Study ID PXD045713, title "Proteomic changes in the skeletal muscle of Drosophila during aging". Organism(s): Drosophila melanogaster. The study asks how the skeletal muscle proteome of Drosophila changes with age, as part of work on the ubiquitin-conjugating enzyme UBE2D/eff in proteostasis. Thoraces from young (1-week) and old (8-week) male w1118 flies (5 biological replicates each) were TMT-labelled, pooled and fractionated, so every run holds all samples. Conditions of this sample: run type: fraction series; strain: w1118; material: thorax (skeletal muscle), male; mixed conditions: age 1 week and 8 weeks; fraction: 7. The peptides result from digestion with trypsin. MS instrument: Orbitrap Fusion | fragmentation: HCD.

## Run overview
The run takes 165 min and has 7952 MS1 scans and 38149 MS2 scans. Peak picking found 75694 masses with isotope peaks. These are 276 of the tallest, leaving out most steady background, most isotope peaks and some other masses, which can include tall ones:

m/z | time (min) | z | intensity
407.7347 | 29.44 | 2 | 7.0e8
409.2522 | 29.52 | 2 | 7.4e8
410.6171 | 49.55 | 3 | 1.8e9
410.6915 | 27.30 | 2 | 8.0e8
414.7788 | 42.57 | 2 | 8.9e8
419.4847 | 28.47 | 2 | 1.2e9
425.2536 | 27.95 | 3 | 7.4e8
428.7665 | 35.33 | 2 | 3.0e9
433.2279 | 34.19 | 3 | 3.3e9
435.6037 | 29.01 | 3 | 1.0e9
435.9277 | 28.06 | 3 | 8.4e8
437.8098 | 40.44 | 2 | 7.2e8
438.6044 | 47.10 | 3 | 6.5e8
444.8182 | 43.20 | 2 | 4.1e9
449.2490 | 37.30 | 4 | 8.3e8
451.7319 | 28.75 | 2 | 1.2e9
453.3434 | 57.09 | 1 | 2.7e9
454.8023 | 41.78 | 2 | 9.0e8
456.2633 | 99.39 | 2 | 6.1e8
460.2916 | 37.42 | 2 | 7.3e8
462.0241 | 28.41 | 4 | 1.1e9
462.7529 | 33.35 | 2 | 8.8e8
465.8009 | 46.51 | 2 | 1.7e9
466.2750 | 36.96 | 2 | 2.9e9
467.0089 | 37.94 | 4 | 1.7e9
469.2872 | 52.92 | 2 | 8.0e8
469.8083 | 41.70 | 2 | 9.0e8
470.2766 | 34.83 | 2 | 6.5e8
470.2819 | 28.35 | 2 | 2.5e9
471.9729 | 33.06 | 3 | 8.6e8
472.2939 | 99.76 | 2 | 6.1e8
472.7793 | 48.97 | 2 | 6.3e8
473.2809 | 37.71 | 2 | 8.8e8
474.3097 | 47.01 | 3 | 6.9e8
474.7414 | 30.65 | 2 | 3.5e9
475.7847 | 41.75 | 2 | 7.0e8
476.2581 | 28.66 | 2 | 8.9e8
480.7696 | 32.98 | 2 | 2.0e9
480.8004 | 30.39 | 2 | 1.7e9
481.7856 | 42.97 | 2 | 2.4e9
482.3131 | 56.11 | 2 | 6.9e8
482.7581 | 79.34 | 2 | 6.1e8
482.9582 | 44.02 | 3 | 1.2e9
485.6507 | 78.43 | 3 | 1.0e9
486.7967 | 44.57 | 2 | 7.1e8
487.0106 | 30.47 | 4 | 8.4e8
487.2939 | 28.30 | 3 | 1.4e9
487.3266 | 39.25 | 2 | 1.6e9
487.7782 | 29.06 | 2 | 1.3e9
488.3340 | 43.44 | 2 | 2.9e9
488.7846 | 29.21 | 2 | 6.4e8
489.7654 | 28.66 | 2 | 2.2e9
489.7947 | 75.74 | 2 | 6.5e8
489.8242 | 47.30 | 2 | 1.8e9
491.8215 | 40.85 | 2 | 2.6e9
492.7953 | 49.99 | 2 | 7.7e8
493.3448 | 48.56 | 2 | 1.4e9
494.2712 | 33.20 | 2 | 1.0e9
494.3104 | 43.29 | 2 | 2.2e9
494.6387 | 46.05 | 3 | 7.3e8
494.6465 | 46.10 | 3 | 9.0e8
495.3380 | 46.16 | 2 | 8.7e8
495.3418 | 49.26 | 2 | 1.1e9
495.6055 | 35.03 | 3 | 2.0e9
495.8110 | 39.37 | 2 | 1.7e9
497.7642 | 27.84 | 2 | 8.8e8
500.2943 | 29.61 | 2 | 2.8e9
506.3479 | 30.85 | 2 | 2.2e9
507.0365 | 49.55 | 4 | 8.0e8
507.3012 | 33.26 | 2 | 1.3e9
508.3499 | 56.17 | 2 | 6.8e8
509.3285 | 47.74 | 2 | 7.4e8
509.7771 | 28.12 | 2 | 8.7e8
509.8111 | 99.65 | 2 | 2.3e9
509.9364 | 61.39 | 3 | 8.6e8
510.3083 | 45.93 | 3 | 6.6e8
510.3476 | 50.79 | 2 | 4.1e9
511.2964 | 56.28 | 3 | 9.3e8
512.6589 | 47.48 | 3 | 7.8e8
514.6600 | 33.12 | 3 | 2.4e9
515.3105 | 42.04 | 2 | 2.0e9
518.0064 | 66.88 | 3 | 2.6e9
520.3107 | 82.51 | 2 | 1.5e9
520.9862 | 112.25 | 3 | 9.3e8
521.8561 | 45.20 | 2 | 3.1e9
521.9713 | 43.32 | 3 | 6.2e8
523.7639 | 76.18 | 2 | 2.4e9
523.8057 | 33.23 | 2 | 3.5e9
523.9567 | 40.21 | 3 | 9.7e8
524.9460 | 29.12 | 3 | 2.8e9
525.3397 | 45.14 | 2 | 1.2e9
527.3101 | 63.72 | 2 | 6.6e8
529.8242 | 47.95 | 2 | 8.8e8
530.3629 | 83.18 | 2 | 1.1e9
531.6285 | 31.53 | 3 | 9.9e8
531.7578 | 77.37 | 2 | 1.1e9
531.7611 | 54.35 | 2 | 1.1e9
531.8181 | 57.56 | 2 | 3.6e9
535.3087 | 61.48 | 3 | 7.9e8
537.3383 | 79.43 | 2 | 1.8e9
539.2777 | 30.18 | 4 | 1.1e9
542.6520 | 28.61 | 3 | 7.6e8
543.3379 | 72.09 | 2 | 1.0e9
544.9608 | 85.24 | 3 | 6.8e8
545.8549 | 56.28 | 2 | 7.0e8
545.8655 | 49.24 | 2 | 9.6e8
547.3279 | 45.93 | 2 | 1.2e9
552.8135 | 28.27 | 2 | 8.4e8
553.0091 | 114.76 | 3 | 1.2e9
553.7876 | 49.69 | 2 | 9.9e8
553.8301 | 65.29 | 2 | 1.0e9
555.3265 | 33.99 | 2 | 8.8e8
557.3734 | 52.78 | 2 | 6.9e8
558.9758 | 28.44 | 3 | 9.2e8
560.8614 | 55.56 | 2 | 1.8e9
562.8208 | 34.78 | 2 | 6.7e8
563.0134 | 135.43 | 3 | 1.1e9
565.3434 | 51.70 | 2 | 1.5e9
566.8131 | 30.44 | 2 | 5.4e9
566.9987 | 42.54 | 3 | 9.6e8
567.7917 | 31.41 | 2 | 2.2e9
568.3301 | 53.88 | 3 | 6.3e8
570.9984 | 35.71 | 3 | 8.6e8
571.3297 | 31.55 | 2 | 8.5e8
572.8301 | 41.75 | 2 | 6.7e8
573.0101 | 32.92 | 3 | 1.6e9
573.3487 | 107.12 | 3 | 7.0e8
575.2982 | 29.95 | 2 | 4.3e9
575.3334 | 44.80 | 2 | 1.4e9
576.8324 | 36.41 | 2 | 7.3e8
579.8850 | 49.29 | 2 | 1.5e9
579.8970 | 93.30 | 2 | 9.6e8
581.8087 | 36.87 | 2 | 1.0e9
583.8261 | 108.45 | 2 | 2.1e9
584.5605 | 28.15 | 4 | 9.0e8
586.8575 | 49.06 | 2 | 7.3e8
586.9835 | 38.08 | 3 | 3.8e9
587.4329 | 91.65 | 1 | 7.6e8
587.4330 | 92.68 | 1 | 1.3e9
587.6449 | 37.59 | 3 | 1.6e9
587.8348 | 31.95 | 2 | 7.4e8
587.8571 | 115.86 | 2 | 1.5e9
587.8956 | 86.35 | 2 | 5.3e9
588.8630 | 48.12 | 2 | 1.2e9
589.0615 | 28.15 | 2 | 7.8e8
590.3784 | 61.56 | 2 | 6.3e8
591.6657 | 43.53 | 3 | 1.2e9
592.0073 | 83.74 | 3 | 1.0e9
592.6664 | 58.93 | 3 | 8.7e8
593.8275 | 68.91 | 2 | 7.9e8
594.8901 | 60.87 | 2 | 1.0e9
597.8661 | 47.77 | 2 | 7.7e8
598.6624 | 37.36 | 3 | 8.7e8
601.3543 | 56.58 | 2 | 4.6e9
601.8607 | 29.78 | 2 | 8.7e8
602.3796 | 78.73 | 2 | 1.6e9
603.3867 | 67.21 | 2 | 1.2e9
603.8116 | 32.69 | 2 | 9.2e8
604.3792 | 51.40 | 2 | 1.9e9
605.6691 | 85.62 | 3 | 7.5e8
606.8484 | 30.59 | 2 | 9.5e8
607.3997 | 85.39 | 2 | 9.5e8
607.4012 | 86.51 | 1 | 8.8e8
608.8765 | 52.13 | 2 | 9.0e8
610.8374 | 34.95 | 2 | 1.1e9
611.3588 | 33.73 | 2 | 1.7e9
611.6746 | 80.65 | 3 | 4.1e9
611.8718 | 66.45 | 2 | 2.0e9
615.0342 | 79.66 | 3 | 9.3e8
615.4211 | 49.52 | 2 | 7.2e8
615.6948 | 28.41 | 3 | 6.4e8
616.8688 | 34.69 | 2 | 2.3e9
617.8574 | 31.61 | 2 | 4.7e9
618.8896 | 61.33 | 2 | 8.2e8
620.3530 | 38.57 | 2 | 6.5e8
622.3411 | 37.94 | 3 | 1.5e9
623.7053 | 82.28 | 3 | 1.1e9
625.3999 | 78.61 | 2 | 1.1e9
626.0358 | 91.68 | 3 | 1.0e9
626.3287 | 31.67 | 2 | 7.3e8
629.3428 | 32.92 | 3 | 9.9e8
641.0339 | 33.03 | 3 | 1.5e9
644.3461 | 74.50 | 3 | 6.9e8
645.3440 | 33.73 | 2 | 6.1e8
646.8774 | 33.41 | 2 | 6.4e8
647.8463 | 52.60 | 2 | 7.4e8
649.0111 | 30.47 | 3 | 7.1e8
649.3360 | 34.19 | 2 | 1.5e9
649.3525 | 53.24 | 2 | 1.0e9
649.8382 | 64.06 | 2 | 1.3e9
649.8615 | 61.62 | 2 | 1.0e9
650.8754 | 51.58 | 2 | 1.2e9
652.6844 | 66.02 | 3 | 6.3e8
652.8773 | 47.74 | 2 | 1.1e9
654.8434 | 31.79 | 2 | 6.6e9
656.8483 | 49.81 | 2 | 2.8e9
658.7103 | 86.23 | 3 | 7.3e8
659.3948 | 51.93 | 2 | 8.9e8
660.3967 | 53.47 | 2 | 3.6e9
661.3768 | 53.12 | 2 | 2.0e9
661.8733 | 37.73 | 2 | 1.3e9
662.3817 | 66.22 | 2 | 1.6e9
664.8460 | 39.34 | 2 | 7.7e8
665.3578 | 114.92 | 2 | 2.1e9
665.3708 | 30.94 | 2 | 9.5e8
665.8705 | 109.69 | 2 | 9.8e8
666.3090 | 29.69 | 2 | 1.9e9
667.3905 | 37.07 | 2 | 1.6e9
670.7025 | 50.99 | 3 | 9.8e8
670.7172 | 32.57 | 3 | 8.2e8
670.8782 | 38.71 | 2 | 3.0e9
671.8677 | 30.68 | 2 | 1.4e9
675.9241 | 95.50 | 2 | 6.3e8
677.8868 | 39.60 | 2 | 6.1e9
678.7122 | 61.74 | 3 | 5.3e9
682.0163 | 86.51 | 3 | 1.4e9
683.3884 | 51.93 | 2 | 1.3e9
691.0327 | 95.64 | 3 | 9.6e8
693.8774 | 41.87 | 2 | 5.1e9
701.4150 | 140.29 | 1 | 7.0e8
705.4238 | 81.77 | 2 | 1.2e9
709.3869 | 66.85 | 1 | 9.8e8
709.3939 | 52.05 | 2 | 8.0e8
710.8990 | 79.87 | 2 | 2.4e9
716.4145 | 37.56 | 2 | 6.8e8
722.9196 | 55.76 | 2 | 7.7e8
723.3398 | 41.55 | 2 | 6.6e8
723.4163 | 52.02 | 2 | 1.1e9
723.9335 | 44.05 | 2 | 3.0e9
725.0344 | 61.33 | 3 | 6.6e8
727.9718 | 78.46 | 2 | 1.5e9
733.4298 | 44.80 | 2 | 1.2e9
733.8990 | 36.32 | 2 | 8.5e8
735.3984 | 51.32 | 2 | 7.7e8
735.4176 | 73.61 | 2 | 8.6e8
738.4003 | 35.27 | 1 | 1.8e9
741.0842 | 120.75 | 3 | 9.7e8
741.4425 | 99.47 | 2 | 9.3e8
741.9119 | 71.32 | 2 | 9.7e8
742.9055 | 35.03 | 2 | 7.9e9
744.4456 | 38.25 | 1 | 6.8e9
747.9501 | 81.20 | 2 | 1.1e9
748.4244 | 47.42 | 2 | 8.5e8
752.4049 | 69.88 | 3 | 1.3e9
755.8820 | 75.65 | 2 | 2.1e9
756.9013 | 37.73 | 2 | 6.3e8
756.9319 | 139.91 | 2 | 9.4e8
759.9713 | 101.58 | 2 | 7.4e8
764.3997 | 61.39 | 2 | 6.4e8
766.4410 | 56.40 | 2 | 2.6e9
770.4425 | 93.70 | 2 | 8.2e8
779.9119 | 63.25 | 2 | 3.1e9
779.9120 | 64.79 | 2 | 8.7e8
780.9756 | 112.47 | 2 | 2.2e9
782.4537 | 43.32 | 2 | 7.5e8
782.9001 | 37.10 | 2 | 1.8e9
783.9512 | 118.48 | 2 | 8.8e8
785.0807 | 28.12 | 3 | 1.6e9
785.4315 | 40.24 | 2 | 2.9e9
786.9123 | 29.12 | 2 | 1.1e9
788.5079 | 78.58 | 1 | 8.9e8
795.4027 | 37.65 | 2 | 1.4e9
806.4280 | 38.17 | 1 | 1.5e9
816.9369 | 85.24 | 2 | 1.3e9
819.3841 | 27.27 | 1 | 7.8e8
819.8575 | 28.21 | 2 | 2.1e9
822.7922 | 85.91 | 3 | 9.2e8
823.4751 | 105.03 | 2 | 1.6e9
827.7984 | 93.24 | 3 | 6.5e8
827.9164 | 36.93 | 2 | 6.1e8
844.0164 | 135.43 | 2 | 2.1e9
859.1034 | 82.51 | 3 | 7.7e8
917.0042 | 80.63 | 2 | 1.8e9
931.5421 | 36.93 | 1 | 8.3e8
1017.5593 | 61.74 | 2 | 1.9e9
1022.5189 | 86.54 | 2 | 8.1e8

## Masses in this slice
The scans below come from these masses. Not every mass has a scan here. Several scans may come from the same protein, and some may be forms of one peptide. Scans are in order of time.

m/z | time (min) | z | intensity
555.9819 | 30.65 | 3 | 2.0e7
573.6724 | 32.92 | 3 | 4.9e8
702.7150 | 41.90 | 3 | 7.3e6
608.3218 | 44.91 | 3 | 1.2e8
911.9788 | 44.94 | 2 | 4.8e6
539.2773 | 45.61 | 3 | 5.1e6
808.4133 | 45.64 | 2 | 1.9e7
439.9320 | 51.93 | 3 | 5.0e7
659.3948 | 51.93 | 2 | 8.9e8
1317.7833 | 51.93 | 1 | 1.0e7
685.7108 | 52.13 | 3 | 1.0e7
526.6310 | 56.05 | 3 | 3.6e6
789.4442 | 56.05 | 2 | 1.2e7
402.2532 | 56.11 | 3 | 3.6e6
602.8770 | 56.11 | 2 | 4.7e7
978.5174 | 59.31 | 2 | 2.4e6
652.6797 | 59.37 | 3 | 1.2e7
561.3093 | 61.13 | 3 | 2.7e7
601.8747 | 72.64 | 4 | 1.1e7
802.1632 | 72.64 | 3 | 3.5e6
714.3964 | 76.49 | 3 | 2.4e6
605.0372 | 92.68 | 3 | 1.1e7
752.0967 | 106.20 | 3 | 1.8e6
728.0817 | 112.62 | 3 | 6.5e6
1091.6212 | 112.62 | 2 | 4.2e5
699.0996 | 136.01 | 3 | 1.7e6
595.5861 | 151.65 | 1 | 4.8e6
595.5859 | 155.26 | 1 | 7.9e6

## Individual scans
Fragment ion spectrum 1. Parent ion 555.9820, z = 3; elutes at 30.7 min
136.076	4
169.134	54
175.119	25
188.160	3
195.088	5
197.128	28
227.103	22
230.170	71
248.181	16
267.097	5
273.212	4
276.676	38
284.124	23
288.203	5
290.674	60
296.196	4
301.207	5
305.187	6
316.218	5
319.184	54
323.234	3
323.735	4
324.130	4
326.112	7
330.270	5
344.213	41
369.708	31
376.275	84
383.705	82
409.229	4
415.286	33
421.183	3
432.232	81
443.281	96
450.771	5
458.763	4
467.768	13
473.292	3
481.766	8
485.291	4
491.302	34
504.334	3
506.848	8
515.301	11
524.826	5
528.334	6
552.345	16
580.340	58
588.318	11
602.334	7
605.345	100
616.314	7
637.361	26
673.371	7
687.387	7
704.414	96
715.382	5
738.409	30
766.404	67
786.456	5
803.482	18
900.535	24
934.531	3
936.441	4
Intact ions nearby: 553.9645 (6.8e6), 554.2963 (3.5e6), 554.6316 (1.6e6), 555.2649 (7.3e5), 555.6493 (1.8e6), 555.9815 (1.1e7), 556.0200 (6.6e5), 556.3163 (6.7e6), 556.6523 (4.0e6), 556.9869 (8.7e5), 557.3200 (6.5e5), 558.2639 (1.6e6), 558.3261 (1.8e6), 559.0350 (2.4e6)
Labelled peaks:
ion	m/z
internal-PV-CO	169.134
internal-HG	195.088
internal-PV	197.128
internal-EP	227.103
cleaved tag	230.170
internal-GEP	284.124
b3²⁺	290.674
internal-PVV	296.196
a1	316.218
b4²⁺	319.184
internal-HGE	324.130
b1	344.213
y1	376.275
b5²⁺	383.705
a2	415.286
internal-HGEP	421.183
b6²⁺	432.232
b2	443.281
y6²⁺	450.771
y2-H2O	473.292
b7²⁺	481.766
y2	491.302
a3	552.345
b3	580.340
b9²⁺	588.318
y3	605.345
b4	637.361
y4-NH3	687.387
y4	704.414
a5	738.409
b5	766.404
y5-NH3	786.456
y5	803.482
y6	900.535
Top candidate: (tmt)-NVHGEPVVNDK(tmt) (99%)
Source protein: Iron-sulfur cluster transfer protein Nubpl (Nubpl, Q9V9M8)

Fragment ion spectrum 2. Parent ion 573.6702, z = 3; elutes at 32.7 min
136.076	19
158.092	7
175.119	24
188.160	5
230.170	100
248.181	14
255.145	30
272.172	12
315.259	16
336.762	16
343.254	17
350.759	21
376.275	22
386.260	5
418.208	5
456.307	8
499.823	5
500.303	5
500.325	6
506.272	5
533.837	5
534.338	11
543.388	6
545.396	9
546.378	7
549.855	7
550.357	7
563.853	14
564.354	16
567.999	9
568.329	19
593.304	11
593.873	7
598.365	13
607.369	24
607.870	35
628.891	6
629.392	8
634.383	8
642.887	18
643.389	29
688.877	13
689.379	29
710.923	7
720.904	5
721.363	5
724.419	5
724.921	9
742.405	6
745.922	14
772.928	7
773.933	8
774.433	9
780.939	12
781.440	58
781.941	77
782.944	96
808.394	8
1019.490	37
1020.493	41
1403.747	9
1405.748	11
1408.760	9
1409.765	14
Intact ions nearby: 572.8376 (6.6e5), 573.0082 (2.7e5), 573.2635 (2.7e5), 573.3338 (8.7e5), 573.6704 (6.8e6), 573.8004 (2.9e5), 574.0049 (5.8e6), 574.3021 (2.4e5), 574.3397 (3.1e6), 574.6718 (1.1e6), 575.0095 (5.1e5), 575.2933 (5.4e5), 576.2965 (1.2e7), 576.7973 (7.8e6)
Labelled peaks:
ion	m/z
Imm-Y	136.076
y1-NH3	158.092
y1	175.119
cleaved tag	230.170
y2-NH3	255.145
y2	272.172
a1	315.259
b1	343.254
b2²⁺	350.759
y3-NH3	418.208
b4²⁺	456.307
b5²⁺	499.823
b5²⁺ M+1	500.325
y4	506.272
b6²⁺	563.853
b6²⁺ M+1	564.354
prec-NH3³⁺	567.999
y5	593.304
b7-H2O²⁺	598.365
b7²⁺	607.369
b7²⁺ M+1	607.870
b8²⁺	642.887
y10²⁺	688.877
y6	721.363
b9²⁺	724.419
y7	808.394
y9	1019.490
y9 M+1	1020.493
Top candidate: (tmt)-IK(tmt)PNSQSAYPR (99%)
Source protein: RNA-binding protein 4F (Rnp4F, Q9W4D2)

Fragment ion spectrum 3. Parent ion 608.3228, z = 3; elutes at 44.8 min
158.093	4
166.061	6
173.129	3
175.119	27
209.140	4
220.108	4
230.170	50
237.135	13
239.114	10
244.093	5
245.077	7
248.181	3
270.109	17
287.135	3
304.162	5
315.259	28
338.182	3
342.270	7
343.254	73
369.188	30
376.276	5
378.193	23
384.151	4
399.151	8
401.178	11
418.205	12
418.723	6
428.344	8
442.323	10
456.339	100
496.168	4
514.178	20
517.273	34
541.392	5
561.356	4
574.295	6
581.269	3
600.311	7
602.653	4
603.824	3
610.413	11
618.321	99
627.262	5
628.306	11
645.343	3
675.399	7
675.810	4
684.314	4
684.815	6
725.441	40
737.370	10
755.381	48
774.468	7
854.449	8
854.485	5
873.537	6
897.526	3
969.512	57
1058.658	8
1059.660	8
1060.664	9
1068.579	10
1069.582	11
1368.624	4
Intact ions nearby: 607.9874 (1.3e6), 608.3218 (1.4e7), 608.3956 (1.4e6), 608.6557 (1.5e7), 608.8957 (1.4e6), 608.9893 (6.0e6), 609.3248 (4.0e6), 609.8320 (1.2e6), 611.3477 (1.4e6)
Labelled peaks:
ion	m/z
y1-NH3	158.093
y1	175.119
internal-VH-CO	209.140
cleaved tag	230.170
internal-VH	237.135
internal-HT	239.114
internal-NE	244.093
internal-DE	245.077
internal-PGD	270.109
y2-NH3	287.135
y2	304.162
a1	315.259
internal-VHT	338.182
b1	343.254
y6-H2O²⁺	369.188
y6²⁺	378.193
internal-PGDE	399.151
y3-NH3	401.178
y3	418.205
y7-H2O²⁺	418.723
a2	428.344
b2	456.339
internal-PGDED	514.178
y4	517.273
y5-H2O	600.311
b4	610.413
y5	618.321
y12²⁺	684.314
b5	725.441
y6-H2O	737.370
y6	755.381
y7	854.449
b6	854.485
b7	969.512
b8	1068.579
b8 M+1	1069.582
Top candidate: (tmt)-ILPGDEDVHTVNER (99%)
Source protein: SD07650p (Argl, Q960C6)

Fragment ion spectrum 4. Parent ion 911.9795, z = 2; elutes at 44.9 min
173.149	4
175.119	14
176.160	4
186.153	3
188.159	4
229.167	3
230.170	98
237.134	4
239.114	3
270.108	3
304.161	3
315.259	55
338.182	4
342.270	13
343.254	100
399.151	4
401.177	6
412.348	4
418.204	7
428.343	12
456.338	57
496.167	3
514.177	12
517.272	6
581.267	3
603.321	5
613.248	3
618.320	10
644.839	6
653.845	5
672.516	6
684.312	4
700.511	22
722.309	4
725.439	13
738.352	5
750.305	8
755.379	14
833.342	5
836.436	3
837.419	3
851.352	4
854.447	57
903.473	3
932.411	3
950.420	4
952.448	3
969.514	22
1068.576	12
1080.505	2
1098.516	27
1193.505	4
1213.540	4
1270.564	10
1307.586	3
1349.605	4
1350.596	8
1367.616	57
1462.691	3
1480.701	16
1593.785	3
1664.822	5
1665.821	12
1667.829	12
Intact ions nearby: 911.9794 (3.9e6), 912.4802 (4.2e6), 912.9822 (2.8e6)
Same neutral mass as scan 3, at another charge and at about the same time. Recurring here: scan 3's y1, y2, y3, y4, y5, y6, y7 and y12²⁺.
Labelled peaks:
ion	m/z
y1	175.119
cleaved tag	230.170
internal-VH	237.134
internal-HT	239.114
internal-PGD	270.108
y2	304.161
a1	315.259
internal-VHT	338.182
b1	343.254
internal-PGDE	399.151
y3-NH3	401.177
y3	418.204
a2	428.343
b2	456.338
internal-PGDED	514.177
y4	517.272
b9²⁺	603.321
internal-PGDEDV	613.248
y5	618.320
b10-H2O²⁺	644.839
b10²⁺	653.845
y12²⁺	684.312
b5	725.439
y6-NH3	738.352
y6	755.379
y7-H2O	836.436
y7-NH3	837.419
y7	854.447
prec-NH3²⁺	903.473
y8-NH3	952.448
b7	969.514
b8	1068.576
y9-H2O	1080.505
y9	1098.516
y10	1213.540
y11	1270.564
y12-H2O	1349.605
y12-NH3	1350.596
y12	1367.616
y13-H2O	1462.691
y13	1480.701
Top candidate: (tmt)-ILPGDEDVHTVNER (99%)
Source protein: SD07650p (Argl, Q960C6)

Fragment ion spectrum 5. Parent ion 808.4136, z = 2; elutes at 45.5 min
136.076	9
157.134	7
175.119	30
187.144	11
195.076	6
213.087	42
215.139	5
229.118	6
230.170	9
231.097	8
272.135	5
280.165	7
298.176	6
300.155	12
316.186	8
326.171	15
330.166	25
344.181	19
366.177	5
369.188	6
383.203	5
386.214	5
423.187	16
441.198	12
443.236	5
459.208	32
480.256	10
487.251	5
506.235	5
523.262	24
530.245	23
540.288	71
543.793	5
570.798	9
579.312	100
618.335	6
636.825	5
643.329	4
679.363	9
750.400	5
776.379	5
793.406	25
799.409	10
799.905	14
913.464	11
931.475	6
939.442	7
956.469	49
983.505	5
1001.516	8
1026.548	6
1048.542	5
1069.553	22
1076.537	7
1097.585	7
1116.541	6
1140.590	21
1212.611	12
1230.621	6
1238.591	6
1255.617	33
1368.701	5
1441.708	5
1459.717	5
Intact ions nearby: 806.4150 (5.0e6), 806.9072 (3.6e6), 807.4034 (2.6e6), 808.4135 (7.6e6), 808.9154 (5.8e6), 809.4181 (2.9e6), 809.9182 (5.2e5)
Labelled peaks:
ion	m/z
Imm-Y	136.076
y1	175.119
internal-TI-CO	187.144
b2-H2O	213.087
internal-TI	215.139
internal-ID	229.118
b2	231.097
y2-NH3	272.135
internal-IDA	300.155
a3	316.186
b3-H2O	326.171
internal-TID	330.166
b3	344.181
internal-PGPN	366.177
y3-NH3	369.188
y3	386.214
b4-H2O	441.198
y4	443.236
b4	459.208
y8²⁺	487.251
y5-NH3	523.262
b5	530.245
y5	540.288
y9²⁺	543.793
y10-NH3²⁺	570.798
y10²⁺	579.312
y11²⁺	636.825
b6	643.329
y6-NH3	679.363
y7-NH3	793.406
prec-H2O²⁺	799.409
prec-NH3²⁺	799.905
y8-NH3	956.469
a9	1048.542
y9-NH3	1069.553
b9	1076.537
y10-NH3	1140.590
b11	1230.621
y11-NH3	1255.617
y12-NH3	1368.701
b13	1441.708
Top candidate: (ac)-STIDALYNRPGPNR (99%)
Source protein: Very long-chain-fatty-acid--CoA ligase bubblegum (bgm, Q9V3S9)

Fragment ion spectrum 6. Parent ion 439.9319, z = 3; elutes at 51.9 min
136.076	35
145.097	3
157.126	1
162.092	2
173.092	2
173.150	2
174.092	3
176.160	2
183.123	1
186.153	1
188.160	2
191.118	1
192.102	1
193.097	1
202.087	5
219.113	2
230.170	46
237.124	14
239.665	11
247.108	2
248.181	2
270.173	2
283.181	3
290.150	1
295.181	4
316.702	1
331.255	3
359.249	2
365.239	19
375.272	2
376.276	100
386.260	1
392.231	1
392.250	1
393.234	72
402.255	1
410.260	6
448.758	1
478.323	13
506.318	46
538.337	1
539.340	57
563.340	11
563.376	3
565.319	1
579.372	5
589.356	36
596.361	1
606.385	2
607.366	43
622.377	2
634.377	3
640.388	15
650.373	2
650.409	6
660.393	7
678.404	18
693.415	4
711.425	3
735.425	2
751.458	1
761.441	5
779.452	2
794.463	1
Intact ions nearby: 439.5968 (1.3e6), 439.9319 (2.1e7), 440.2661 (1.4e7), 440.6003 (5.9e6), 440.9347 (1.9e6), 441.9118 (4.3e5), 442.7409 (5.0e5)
Labelled peaks:
ion	m/z
Imm-Y	136.076
internal-TA-CO	145.097
internal-TA	173.092
cleaved tag	230.170
y2²⁺	270.173
y1-NH3	359.249
a1	365.239
y1	376.276
b1	393.234
a2	478.323
b2	506.318
y2	539.340
a3	579.372
b3-H2O	589.356
b3	607.366
y3-H2O	622.377
y3	640.388
a4	650.409
b4-H2O	660.393
b4	678.404
y4-H2O	693.415
y4	711.425
a5	751.458
b5-H2O	761.441
b5	779.452
y5-H2O	794.463
Top candidate: (tmt)-YITATYK(tmt) (99%)
Source protein: Histone H1 (His1, P02255)

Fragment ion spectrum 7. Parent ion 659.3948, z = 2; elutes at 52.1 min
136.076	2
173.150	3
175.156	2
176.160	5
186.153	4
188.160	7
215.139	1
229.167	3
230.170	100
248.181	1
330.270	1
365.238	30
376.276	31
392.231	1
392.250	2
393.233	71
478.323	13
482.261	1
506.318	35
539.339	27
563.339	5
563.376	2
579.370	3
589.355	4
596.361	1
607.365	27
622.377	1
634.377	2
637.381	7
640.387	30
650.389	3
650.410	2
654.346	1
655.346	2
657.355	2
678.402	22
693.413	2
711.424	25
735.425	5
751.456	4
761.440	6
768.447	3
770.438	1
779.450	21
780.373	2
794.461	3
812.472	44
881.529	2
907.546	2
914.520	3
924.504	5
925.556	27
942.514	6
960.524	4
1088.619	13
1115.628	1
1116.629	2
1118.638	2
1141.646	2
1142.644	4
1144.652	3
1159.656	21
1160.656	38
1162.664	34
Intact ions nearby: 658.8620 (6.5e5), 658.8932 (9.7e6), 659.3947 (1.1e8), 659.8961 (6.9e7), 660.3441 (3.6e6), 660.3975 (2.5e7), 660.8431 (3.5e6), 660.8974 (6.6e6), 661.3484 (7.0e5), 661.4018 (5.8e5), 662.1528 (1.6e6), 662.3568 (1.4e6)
Same neutral mass as scan 6, at another charge and at about the same time. The peaks in common include that scan's b2, b3, b4, b5, y1, y2, y3 and y4.
Labelled peaks:
ion	m/z
Imm-Y	136.076
internal-IT	215.139
cleaved tag	230.170
a1	365.238
y1	376.276
b1	393.233
a2	478.323
b2	506.318
y2	539.339
a3	579.370
b3-H2O	589.355
b3	607.365
y3-H2O	622.377
y3	640.387
prec-H2O²⁺	650.389
a4	650.410
b4	678.402
y4-H2O	693.413
y4	711.424
a5	751.456
b5-H2O	761.440
b5	779.450
y5-H2O	794.461
y5	812.472
y6-H2O	907.546
a6	914.520
b6-H2O	924.504
y6	925.556
b6	942.514
Top candidate: (tmt)-YITATYK(tmt) (99%)
Source protein: Histone H1 (His1, P02255)

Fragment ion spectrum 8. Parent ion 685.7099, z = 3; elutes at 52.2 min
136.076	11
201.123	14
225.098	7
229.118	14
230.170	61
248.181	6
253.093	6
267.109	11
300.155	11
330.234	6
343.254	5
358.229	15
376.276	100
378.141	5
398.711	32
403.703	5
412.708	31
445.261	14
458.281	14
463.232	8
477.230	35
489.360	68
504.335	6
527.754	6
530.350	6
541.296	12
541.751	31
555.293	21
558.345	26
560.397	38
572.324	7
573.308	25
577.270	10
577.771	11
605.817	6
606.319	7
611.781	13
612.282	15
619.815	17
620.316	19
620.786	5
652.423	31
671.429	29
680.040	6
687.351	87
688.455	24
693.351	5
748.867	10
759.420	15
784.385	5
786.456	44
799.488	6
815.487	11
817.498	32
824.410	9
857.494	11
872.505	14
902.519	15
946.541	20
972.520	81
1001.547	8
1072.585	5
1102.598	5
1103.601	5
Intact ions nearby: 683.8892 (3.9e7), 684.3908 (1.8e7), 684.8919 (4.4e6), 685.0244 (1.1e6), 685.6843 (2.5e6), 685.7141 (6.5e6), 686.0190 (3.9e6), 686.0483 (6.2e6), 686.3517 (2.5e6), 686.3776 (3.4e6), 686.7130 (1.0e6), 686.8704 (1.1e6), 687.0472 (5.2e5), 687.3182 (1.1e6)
Labelled peaks:
ion	m/z
internal-SL	201.123
internal-DH-CO	225.098
internal-ID	229.118
cleaved tag	230.170
internal-DH	253.093
internal-HE	267.109
internal-IDA	300.155
a1	330.234
b1	358.229
y1	376.276
b2	445.261
y2	489.360
a3	530.350
b8²⁺	555.293
b3	558.345
y3	560.397
b9²⁺	619.815
b9²⁺ M+1	620.316
b4	671.429
y4	688.455
b5	786.456
y5-H2O	799.488
y5	817.498
b6	857.494
y6	946.541
b7	972.520
Top candidate: (tmt)-QSLIDADHEEQALK(tmt) (99%)
Source protein: RE03738p (CG6231, Q8SX51)

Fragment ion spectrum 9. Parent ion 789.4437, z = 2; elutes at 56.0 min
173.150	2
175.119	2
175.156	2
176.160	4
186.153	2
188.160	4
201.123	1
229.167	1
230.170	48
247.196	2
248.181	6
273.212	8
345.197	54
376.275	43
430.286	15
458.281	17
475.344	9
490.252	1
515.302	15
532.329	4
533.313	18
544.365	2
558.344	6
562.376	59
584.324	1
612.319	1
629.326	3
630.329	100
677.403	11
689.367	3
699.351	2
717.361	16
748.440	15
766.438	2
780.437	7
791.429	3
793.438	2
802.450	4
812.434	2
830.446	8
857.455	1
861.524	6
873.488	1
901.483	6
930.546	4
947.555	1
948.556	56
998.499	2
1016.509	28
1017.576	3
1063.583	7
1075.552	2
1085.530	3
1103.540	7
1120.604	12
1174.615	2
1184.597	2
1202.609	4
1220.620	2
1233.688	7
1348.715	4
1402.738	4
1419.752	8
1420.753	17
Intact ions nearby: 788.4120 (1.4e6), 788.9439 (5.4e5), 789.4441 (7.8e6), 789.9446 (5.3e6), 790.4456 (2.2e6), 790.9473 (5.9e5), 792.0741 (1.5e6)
Labelled peaks:
ion	m/z
cleaved tag	230.170
y1	376.275
y2	475.344
b3	515.302
y3-H2O	544.365
y3	562.376
b4-H2O	612.319
b4	630.329
y4	677.403
prec-H2O²⁺	780.437
a7	873.488
b7	901.483
y7-H2O	930.546
y7	948.556
b8-H2O	998.499
b8	1016.509
y8	1063.583
a9	1075.552
b9-H2O	1085.530
b9	1103.540
a10	1174.615
b10-H2O	1184.597
b10	1202.609
Top candidate: (tmt)-SPTDGLTDSVK(tmt) (99%)
Source protein: LD30439p (Dmel\CG12608, Q9VXW3)

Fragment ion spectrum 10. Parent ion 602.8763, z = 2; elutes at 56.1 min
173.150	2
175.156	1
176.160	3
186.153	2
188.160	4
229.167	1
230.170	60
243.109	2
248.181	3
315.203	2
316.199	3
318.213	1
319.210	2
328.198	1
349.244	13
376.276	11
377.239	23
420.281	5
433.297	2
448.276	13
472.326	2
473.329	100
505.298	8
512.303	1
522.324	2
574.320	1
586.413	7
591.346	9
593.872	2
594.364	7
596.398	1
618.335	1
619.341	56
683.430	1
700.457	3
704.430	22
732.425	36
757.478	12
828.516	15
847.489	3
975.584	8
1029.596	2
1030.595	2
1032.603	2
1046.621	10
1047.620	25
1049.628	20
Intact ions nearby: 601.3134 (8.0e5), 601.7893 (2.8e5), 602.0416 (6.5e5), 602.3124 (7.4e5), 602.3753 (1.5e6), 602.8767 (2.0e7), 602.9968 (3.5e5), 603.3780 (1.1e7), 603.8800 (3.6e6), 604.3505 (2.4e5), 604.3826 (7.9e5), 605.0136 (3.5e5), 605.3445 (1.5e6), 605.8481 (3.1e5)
Labelled peaks:
ion	m/z
cleaved tag	230.170
internal-AGN	243.109
a1	349.244
y1	376.276
b1	377.239
a2	420.281
b2	448.276
y2	473.329
b3	505.298
y3	586.413
a4	591.346
prec-H2O²⁺	593.872
prec-NH3²⁺	594.364
b4	619.341
y4-NH3	683.430
y4	700.457
a5	704.430
b5	732.425
y5	757.478
y6	828.516
Top candidate: (tmt)-FAGNIPK(tmt) (99%)
Source protein: Aspartate--tRNA ligase, cytoplasmic (AspRS, Q9XYM1)

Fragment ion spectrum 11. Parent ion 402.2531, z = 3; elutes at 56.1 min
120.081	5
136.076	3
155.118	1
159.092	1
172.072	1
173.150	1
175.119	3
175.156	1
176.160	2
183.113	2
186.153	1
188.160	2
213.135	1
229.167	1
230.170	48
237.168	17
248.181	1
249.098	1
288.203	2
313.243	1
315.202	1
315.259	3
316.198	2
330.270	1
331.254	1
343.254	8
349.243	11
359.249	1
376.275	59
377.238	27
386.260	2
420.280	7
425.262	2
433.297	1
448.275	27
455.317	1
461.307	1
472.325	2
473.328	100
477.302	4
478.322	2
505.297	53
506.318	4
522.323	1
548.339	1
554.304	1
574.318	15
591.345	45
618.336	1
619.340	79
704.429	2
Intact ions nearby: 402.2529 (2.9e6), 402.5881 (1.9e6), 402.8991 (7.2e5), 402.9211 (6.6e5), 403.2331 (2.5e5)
The same neutral mass as scan 10, in a different charge state and at about the same time. The peaks in common include that scan's b1, b2, b3, b4, y1 and y2.
Labelled peaks:
ion	m/z
Imm-F	120.081
internal-GN	172.072
cleaved tag	230.170
y2²⁺	237.168
a1	349.243
y1-NH3	359.249
y1	376.275
b1	377.238
a2	420.280
b2	448.275
y2-H2O	455.317
y2	473.328
a3	477.302
b3	505.297
a4	591.345
b4	619.340
Top candidate: (tmt)-FAGNIPK(tmt) (98%)
Source protein: Aspartate--tRNA ligase, cytoplasmic (AspRS, Q9XYM1)

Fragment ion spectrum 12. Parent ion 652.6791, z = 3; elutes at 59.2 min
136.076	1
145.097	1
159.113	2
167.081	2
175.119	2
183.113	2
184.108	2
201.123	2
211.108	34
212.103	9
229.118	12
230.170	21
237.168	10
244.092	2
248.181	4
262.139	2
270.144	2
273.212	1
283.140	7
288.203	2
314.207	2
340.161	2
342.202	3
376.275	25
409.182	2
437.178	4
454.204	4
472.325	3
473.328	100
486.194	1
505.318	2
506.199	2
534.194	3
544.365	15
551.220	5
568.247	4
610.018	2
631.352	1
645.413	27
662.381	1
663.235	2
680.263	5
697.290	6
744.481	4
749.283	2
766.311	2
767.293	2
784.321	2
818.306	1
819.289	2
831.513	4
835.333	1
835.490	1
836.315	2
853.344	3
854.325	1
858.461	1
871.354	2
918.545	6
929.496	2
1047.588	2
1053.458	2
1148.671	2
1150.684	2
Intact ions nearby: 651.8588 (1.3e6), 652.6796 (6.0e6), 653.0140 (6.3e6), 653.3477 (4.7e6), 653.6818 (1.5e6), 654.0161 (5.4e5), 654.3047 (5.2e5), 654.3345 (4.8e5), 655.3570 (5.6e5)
Labelled peaks:
ion	m/z
internal-PN-CO	184.108
a2	201.123
b2-H2O	211.108
internal-PN	212.103
b2	229.118
cleaved tag	230.170
y2²⁺	237.168
internal-NE	244.092
internal-TAP	270.144
internal-PNA	283.140
a3	314.207
internal-PNAG	340.161
b3	342.202
y1	376.275
internal-PNAGN	454.204
y2	473.328
y3	544.365
internal-PNAGNN	568.247
y4	645.413
y5	744.481
y6	831.513
y7	918.545
y8	1047.588
Top candidate: (ac)-SVLPNAGNNESSVTAPK(tmt) (99%)
Source protein: Mitochondrial import inner membrane translocase subunit Tim22 (Tim22, Q8IN78)

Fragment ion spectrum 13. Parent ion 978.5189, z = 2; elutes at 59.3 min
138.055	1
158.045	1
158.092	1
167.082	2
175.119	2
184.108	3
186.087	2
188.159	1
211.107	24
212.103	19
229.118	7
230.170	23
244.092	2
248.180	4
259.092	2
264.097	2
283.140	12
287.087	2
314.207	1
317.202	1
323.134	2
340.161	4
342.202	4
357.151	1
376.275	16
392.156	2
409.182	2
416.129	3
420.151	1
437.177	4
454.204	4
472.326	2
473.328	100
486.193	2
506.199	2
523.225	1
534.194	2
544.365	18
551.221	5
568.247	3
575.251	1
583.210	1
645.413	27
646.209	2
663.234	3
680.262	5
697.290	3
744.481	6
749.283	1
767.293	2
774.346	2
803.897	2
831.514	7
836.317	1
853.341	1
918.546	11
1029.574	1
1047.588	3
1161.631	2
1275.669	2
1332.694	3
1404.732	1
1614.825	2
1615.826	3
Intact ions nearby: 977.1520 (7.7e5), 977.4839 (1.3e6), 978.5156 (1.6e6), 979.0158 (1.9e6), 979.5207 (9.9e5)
Same neutral mass as scan 12, in a different charge state and at about the same time. Recurring here: that scan's y1, y2, y3, y4, y5, y6, y7 and y8.
Labelled peaks:
ion	m/z
internal-NA-CO	158.092
internal-PN-CO	184.108
internal-NA	186.087
b2-H2O	211.107
internal-PN	212.103
b2	229.118
cleaved tag	230.170
internal-NE	244.092
internal-PNA	283.140
a3	314.207
internal-PNAG	340.161
b3	342.202
internal-NAGN	357.151
y1	376.275
internal-PNAGN	454.204
y2	473.328
y3	544.365
internal-PNAGNN	568.247
y4	645.413
y5	744.481
y6	831.514
y7	918.546
y8-H2O	1029.574
y8	1047.588
y9	1161.631
y10	1275.669
y11	1332.694
y14	1614.825
y14 M+1	1615.826
Top candidate: (ac)-SVLPNAGNNESSVTAPK(tmt) (99%)
Source protein: Mitochondrial import inner membrane translocase subunit Tim22 (Tim22, Q8IN78)

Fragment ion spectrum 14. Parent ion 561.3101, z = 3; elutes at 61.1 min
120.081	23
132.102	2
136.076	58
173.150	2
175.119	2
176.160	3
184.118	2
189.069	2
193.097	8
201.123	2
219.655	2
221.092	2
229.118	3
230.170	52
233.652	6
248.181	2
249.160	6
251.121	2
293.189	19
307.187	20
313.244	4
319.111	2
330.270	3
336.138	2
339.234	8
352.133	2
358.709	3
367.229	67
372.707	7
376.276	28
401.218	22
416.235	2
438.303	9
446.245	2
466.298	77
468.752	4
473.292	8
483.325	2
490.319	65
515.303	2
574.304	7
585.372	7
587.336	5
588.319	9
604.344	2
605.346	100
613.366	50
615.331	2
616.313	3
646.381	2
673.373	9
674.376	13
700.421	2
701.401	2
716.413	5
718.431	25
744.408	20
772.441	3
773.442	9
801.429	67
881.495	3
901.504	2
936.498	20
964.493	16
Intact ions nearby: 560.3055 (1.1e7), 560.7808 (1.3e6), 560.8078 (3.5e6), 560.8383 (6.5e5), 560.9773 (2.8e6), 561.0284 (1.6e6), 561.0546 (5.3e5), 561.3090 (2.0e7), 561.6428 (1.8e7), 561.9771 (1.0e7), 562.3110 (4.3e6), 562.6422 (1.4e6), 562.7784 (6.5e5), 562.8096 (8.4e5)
Labelled peaks:
ion	m/z
Imm-F	120.081
Imm-Y	136.076
b1²⁺	184.118
internal-MG	189.069
internal-GY-CO	193.097
internal-ID-CO	201.123
internal-GY	221.092
internal-ID	229.118
cleaved tag	230.170
b2²⁺	233.652
b3²⁺	307.187
internal-FMG	336.138
a1	339.234
internal-MGY	352.133
b1	367.229
b4²⁺	372.707
y1	376.276
b5²⁺	401.218
a2	438.303
b2	466.298
y2-NH3	473.292
y2	490.319
a3	585.372
y3-H2O	587.336
y3-NH3	588.319
y3	605.346
b3	613.366
y4-H2O	700.421
y4-NH3	701.401
a4	716.413
y4	718.431
b4	744.408
b5	801.429
y5	881.495
a6	936.498
b6	964.493
Top candidate: (tmt)-HVFMGYIDNK(tmt) (99%)
Source protein: Very long-chain-fatty-acid--CoA ligase bubblegum (bgm, Q9V3S9)

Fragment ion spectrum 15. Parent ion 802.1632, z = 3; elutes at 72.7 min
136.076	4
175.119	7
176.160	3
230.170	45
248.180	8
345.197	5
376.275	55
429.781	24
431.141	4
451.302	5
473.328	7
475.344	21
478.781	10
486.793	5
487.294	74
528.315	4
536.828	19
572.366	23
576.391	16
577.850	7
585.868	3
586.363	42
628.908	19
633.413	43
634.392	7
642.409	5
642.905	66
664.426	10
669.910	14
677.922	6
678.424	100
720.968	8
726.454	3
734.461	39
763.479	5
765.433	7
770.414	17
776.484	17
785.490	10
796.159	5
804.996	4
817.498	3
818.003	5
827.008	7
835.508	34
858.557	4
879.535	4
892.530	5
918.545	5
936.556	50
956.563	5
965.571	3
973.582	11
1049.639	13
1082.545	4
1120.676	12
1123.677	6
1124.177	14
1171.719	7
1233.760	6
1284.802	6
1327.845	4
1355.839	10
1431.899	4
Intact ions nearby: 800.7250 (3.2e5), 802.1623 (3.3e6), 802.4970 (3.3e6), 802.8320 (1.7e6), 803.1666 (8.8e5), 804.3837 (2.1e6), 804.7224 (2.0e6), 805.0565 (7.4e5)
Labelled peaks:
ion	m/z
cleaved tag	230.170
y1	376.275
b3²⁺	429.781
y2	475.344
b4-NH3²⁺	478.781
b4²⁺	487.294
b5-NH3²⁺	528.315
b5²⁺	536.828
y3	576.391
b6-NH3²⁺	577.850
b6²⁺	586.363
y4	633.413
b7-NH3²⁺	634.392
b7²⁺	642.905
b8-NH3²⁺	669.910
b8²⁺	678.424
b9-NH3²⁺	726.454
y5	734.461
b10-H2O²⁺	776.484
b10²⁺	785.490
prec-H2O³⁺	796.159
y6-H2O	817.498
b11-H2O²⁺	827.008
y6	835.508
b3	858.557
y7-H2O	918.545
y7	936.556
b4-NH3	956.563
b14²⁺	965.571
b4	973.582
y8	1049.639
y9	1120.676
b6	1171.719
y10	1233.760
b7	1284.802
a8	1327.845
b8	1355.839
y12	1431.899
Top candidate: (tmt)-RK(tmt)DDVVLAITTTGTVK(tmt) (99%)
Source protein: Rabconnectin-3B, isoform A (Rbcn-3B, Q9W543)

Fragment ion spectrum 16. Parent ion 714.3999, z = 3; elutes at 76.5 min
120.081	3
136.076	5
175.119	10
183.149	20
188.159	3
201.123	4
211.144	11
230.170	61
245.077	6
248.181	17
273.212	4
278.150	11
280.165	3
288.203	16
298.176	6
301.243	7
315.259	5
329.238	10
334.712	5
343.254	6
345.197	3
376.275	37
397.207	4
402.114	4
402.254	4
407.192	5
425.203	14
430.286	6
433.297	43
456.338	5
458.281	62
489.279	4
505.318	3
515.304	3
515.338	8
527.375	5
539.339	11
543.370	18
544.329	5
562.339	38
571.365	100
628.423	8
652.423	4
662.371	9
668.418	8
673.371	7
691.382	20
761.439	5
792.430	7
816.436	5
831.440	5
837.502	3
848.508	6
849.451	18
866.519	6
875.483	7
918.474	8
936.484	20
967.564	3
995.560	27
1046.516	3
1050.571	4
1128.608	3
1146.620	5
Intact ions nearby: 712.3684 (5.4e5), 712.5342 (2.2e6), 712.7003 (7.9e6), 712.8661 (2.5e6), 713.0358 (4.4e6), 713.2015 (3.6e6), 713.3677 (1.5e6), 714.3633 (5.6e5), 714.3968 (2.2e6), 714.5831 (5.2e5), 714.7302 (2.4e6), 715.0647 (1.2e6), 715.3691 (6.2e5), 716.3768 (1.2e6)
Labelled peaks:
ion	m/z
internal-IP-CO	183.149
internal-LS	201.123
internal-IP	211.144
cleaved tag	230.170
internal-PLS-H2O	280.165
internal-PLS	298.176
a1	301.243
b1	329.238
y1	376.275
internal-PPTE	425.203
a2	430.286
y2	433.297
b2	458.281
a3	543.370
y3-H2O	544.329
y3	562.339
b3	571.365
b4	668.418
y4-H2O	673.371
y4	691.382
y5	792.430
y6-H2O	831.440
b6-H2O	848.508
y6	849.451
b6	866.519
y7-H2O	918.474
y7	936.484
a7	967.564
b7	995.560
y9-H2O	1128.608
y9	1146.620
Top candidate: (tmt)-VEIPPTEPLSGTEEGK(tmt) (99%)
Source protein: glutaminase (Gls, A1Z944)

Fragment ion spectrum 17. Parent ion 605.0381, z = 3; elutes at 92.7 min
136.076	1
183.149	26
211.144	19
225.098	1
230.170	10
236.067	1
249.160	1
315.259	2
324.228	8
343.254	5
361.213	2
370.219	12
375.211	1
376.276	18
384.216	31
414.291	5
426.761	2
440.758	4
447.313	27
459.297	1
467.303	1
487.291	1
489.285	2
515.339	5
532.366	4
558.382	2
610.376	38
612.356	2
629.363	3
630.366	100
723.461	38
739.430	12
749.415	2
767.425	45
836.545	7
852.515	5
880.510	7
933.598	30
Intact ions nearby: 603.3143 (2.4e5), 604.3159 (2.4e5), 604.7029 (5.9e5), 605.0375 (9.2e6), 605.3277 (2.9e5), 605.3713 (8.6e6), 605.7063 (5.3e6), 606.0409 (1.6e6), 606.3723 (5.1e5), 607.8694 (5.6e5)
Labelled peaks:
ion	m/z
Imm-Y	136.076
internal-IP-CO	183.149
internal-IP	211.144
cleaved tag	230.170
a1	315.259
internal-IPI	324.228
b1	343.254
b5-H2O²⁺	375.211
y1	376.276
b5²⁺	384.216
b2	414.291
b6²⁺	440.758
y2	447.313
y6²⁺	467.303
internal-PILY	487.291
b7²⁺	489.285
b3	515.339
y3	610.376
b4-H2O	612.356
b4	630.366
y4	723.461
a5	739.430
b5-H2O	749.415
b5	767.425
y5	836.545
a6	852.515
b6	880.510
y6	933.598
Top candidate: (tmt)-LATDHIPILYAK(tmt) (99%)
Source protein: glutamine--fructose-6-phosphate transaminase (isomerizing) (Gfat2, Q9VAW3)

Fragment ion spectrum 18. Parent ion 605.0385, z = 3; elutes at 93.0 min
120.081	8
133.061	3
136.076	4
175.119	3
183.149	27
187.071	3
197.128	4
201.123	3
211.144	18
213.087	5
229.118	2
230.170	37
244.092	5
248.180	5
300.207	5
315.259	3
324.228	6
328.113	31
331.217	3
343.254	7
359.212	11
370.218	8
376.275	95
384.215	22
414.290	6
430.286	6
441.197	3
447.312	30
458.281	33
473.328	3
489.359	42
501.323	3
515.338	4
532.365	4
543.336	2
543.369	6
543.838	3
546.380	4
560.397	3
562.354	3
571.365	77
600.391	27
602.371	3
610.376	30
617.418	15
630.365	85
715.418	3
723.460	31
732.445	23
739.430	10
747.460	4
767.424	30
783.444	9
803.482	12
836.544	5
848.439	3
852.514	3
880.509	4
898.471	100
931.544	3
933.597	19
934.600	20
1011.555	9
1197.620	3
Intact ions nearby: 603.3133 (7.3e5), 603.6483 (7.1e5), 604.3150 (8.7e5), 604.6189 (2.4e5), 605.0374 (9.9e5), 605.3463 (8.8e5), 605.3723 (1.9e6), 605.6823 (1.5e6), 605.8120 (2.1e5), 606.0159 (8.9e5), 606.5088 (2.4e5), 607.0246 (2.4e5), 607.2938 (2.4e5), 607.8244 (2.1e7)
The same precursor as scan 17 and at about the same time. Shared peaks include scan 17's b5²⁺, b6, y1, y2, y3, y4, y5 and y6.
Labelled peaks:
ion	m/z
Imm-Y	136.076
cleaved tag	230.170
a1	315.259
internal-IPI	324.228
b1	343.254
y1	376.275
b5²⁺	384.215
b2	414.290
y2-NH3	430.286
y2	447.312
b3	515.338
b9²⁺	602.371
y3	610.376
b4	630.365
y4	723.460
a5	739.430
b5	767.424
y5	836.544
a6	852.514
b6	880.509
y6	933.597
y6 M+1	934.600
Top candidate: (tmt)-LATDHIPILYAK(tmt) (99%)
Source protein: glutamine--fructose-6-phosphate transaminase (isomerizing) (Gfat2, Q9VAW3)

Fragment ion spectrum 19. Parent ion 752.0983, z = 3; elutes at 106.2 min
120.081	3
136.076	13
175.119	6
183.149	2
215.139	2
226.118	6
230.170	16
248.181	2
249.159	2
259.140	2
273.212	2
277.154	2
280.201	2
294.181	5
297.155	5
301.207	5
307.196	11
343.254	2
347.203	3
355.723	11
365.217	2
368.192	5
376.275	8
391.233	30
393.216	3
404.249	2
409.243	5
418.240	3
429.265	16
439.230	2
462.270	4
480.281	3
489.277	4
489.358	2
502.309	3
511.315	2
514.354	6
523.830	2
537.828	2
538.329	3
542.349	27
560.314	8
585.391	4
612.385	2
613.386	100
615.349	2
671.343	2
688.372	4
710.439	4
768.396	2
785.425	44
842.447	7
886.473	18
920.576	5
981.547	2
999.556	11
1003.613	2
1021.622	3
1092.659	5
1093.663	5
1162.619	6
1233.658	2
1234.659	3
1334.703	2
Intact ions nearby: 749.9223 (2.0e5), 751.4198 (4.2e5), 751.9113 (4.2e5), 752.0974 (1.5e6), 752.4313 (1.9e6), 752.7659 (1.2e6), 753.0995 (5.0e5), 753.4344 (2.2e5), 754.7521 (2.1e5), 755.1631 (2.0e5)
Labelled peaks:
ion	m/z
Imm-Y	136.076
y1	175.119
internal-LT	215.139
internal-PQ	226.118
cleaved tag	230.170
internal-YL-CO	249.159
y2-NH3	259.140
a1	273.212
internal-YL	277.154
internal-PQA	297.155
b1	301.207
y3	347.203
internal-PQAA	368.192
y8²⁺	393.216
internal-PPLT	409.243
y4	418.240
b2	429.265
internal-PQAAA	439.230
internal-PPLTA	480.281
y5	489.277
a3	514.354
b3	542.349
y6	560.314
a4	585.391
b4	613.386
y7-NH3	671.343
y7	688.372
b5	710.439
y8-NH3	768.396
y8	785.425
y9	886.473
b7	920.576
y10-H2O	981.547
y10	999.556
b8-H2O	1003.613
b8	1021.622
b9	1092.659
b9 M+1	1093.663
y11	1162.619
y12	1233.658
y12 M+1	1234.659
y13	1334.703
Top candidate: (tmt)-AQIAPPLTAYLTPQAAAATR (99%)
Source protein: Found in neurons, isoform K (fne, A0ACD4DAU9)

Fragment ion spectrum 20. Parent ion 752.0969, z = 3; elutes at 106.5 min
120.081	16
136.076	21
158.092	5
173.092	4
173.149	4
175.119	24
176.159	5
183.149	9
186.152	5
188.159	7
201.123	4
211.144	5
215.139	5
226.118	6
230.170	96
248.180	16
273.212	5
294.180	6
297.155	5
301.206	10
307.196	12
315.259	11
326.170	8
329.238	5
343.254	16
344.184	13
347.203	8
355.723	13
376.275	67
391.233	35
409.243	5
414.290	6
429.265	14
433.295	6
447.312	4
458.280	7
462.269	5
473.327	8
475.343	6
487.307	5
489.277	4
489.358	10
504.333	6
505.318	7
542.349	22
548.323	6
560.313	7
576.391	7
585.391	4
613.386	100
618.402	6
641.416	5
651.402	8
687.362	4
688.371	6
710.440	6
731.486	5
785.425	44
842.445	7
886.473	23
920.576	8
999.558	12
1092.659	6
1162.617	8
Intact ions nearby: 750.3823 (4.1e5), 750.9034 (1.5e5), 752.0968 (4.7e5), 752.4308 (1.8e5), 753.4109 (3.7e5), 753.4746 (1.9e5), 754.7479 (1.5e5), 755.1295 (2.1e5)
The same precursor as scan 19 and at about the same time. Shared peaks include scan 19's y3, y5, y6, y7, y8, y9, y10 and y11.
Labelled peaks:
ion	m/z
Imm-Y	136.076
y1-NH3	158.092
y1	175.119
cleaved tag	230.170
a1	273.212
internal-PQA	297.155
b1	301.206
y3	347.203
internal-PPLT	409.243
b2	429.265
y5	489.277
b3	542.349
y6	560.313
a4	585.391
b4	613.386
y7	688.371
b5	710.440
y8	785.425
y9	886.473
b7	920.576
y10	999.558
b9	1092.659
y11	1162.617
Top candidate: (tmt)-AQIAPPLTAYLTPQAAAATR (99%)
Source protein: Found in neurons, isoform K (fne, A0ACD4DAU9)

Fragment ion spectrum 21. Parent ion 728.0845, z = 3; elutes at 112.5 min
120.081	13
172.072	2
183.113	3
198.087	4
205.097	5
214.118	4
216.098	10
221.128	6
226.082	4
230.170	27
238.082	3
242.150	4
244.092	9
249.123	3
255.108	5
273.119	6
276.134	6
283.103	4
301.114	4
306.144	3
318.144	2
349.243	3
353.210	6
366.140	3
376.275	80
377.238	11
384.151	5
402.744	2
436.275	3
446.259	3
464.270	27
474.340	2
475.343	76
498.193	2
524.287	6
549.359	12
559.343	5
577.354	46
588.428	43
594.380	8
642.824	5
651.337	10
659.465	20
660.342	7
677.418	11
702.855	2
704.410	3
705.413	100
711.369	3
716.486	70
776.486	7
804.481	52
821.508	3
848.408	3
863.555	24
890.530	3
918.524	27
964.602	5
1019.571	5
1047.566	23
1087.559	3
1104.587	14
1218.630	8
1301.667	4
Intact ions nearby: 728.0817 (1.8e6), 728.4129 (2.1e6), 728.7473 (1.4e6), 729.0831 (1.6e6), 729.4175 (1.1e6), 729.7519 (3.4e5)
Labelled peaks:
ion	m/z
Imm-F	120.081
internal-GN	172.072
internal-NT-H2O	198.087
internal-FG	205.097
internal-VN	214.118
internal-NT	216.098
internal-TF-CO	221.128
internal-NE-H2O	226.082
cleaved tag	230.170
internal-IQ	242.150
internal-NE	244.092
internal-TF	249.123
internal-GNT-H2O	255.108
internal-GNT	273.119
internal-FGA	276.134
internal-NEG-H2O	283.103
internal-NEG	301.114
internal-TFG	306.144
a1	349.243
y1	376.275
b1	377.238
a2	436.275
b2-H2O	446.259
b2	464.270
y2	475.343
a3	549.359
b3-H2O	559.343
b3	577.354
y3	588.428
y4	659.465
a4	677.418
b4	705.413
y5	716.486
a5	776.486
b5	804.481
y6	863.555
a6	890.530
b6	918.524
y7	964.602
a7	1019.571
b7	1047.566
b8-NH3	1087.559
b8	1104.587
b9	1218.630
b10-H2O	1301.667
Top candidate: (tmt)-FSIQVNEGNTFGALVK(tmt) (90%)
Source protein: Galactose-specific C-type lectin, isoform A (Lectin-galC1, Q9VIX1)

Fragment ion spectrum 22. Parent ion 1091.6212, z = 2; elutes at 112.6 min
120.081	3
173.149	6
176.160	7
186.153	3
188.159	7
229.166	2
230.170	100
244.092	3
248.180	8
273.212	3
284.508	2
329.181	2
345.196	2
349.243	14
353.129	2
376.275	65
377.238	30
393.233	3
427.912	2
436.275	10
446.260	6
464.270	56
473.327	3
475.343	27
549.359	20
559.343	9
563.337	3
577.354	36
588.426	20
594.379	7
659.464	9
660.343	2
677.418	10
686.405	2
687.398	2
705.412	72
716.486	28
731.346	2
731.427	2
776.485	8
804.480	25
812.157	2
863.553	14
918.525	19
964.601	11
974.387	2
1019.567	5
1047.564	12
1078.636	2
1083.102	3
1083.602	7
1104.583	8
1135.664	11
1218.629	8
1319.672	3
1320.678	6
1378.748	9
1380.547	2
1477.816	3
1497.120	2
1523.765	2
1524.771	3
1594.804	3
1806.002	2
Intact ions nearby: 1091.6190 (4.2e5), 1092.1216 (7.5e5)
Same neutral mass as scan 21, in a different charge state and at about the same time. Recurring here: that scan's b9, y1, y2, y3, y4, y5, y6 and y7.
Labelled peaks:
ion	m/z
Imm-F	120.081
cleaved tag	230.170
internal-NE	244.092
internal-SIQ	329.181
a1	349.243
y1	376.275
b1	377.238
a2	436.275
b2-H2O	446.260
b2	464.270
y2	475.343
a3	549.359
b3-H2O	559.343
b3	577.354
y3	588.426
y4	659.464
a4	677.418
b4-H2O	687.398
b4	705.412
y5	716.486
a5	776.485
b5	804.480
y6	863.553
b6	918.525
y7	964.601
a7	1019.567
b7	1047.564
y8	1078.636
prec-NH3²⁺	1083.102
prec-NH3²⁺ M+1	1083.602
b8	1104.583
y9	1135.664
b9	1218.629
b10	1319.672
y11	1378.748
y12	1477.816
b12	1523.765
b12 M+1	1524.771
b13	1594.804
y15	1806.002
Top candidate: (tmt)-FSIQVNEGNTFGALVK(tmt) (99%)
Source protein: Galactose-specific C-type lectin, isoform A (Lectin-galC1, Q9VIX1)

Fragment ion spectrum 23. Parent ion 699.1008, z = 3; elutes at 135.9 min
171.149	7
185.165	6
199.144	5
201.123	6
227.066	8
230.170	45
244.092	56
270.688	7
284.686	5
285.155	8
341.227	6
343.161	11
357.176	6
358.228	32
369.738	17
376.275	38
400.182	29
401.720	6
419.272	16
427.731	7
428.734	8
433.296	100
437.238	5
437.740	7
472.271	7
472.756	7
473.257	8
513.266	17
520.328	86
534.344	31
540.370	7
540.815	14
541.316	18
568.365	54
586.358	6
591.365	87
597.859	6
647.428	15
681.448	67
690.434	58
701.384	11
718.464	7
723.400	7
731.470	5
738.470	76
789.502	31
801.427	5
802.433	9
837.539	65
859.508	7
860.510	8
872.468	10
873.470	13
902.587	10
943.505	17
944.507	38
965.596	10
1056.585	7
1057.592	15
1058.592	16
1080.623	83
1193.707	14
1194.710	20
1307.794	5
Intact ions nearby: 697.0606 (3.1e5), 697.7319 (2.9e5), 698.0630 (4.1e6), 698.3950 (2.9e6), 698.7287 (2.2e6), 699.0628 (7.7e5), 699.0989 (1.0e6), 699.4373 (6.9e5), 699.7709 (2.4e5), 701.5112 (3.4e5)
Labelled peaks:
ion	m/z
internal-VV-CO	171.149
internal-VV	199.144
cleaved tag	230.170
internal-QD	244.092
internal-GVQ	285.155
internal-VQD	343.161
internal-QDI	357.176
b1	358.228
y1	376.275
internal-GVQD	400.182
y2	433.296
y3	520.328
a3	540.370
b3	568.365
y4	591.365
b4	681.448
y5	690.434
b5	738.470
y6	789.502
b6	837.539
y7	902.587
b7	965.596
b8	1080.623
b9	1193.707
b9 M+1	1194.710
Top candidate: (tmt)-QPIIGVQDIIVVASGK(tmt) (99%)
Source protein: Iron-sulfur cluster transfer protein Nubpl (Nubpl, Q9V9M8)
Likely co-fragmented peptide: (tmt)-NQIDTAALIEM(ox)LTGK(tmt)/3 at m/z 698.06, with b2 472.271, y3 534.344, y4 647.428, b5 801.427, b6 872.468, b7 943.505, b8 1056.585

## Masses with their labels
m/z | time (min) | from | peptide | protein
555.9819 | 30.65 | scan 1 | (tmt)-NVHGEPVVNDK(tmt) | Nubpl
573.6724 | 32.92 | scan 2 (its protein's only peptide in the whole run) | (tmt)-IK(tmt)PNSQSAYPR | Rnp4F (rests on one peptide)
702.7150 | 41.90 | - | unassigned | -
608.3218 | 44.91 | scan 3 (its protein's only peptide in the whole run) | (tmt)-ILPGDEDVHTVNER | Argl (rests on one peptide)
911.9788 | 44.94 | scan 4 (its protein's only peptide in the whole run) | (tmt)-ILPGDEDVHTVNER | Argl (rests on one peptide)
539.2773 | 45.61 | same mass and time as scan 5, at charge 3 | (ac)-STIDALYNRPGPNR | bgm
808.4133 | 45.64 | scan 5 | (ac)-STIDALYNRPGPNR | bgm
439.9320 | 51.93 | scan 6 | (tmt)-YITATYK(tmt) | His1
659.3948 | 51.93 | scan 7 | (tmt)-YITATYK(tmt) | His1
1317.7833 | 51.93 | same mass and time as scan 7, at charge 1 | (tmt)-YITATYK(tmt) | His1
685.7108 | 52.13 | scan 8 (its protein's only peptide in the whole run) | (tmt)-QSLIDADHEEQALK(tmt) | RE03738p (Q8SX51) (rests on one peptide)
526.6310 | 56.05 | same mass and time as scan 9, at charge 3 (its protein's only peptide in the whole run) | (tmt)-SPTDGLTDSVK(tmt) | LD30439p (Q9VXW3) (rests on one peptide)
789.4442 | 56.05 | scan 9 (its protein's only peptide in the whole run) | (tmt)-SPTDGLTDSVK(tmt) | LD30439p (Q9VXW3) (rests on one peptide)
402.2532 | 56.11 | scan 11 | (tmt)-FAGNIPK(tmt) | AspRS
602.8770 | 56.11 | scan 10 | (tmt)-FAGNIPK(tmt) | AspRS
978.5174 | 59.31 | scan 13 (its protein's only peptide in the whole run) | (ac)-SVLPNAGNNESSVTAPK(tmt) | Tim22 (rests on one peptide)
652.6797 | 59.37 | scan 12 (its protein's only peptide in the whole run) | (ac)-SVLPNAGNNESSVTAPK(tmt) | Tim22 (rests on one peptide)
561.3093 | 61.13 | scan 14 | (tmt)-HVFMGYIDNK(tmt) | bgm
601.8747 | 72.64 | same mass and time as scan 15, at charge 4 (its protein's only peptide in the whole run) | (tmt)-RK(tmt)DDVVLAITTTGTVK(tmt) | Rbcn-3B (rests on one peptide)
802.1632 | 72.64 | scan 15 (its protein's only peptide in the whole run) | (tmt)-RK(tmt)DDVVLAITTTGTVK(tmt) | Rbcn-3B (rests on one peptide)
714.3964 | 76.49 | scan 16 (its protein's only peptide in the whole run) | (tmt)-VEIPPTEPLSGTEEGK(tmt) | Gls (rests on one peptide)
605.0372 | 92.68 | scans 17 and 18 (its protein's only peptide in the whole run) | (tmt)-LATDHIPILYAK(tmt) | Gfat2 (rests on one peptide)
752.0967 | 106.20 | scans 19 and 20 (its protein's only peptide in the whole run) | (tmt)-AQIAPPLTAYLTPQAAAATR | fne (rests on one peptide)
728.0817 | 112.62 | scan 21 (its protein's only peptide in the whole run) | (tmt)-FSIQVNEGNTFGALVK(tmt) | Lectin-galC1 (rests on one peptide)
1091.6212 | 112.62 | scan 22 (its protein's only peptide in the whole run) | (tmt)-FSIQVNEGNTFGALVK(tmt) | Lectin-galC1 (rests on one peptide)
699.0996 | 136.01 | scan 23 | (tmt)-QPIIGVQDIIVVASGK(tmt) | Nubpl
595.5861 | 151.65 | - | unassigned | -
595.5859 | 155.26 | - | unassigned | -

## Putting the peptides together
- Scans 1 and 23: 2 peptides of Iron-sulfur cluster transfer protein Nubpl (Nubpl, Q9V9M8). These scans cover residues 33-48 and 88-98 of its 293 residues.
- Scans 5 and 14: 2 peptides of Very long-chain-fatty-acid--CoA ligase bubblegum (bgm, Q9V3S9). These scans cover residues 2-15 and 469-478 of its 666 residues.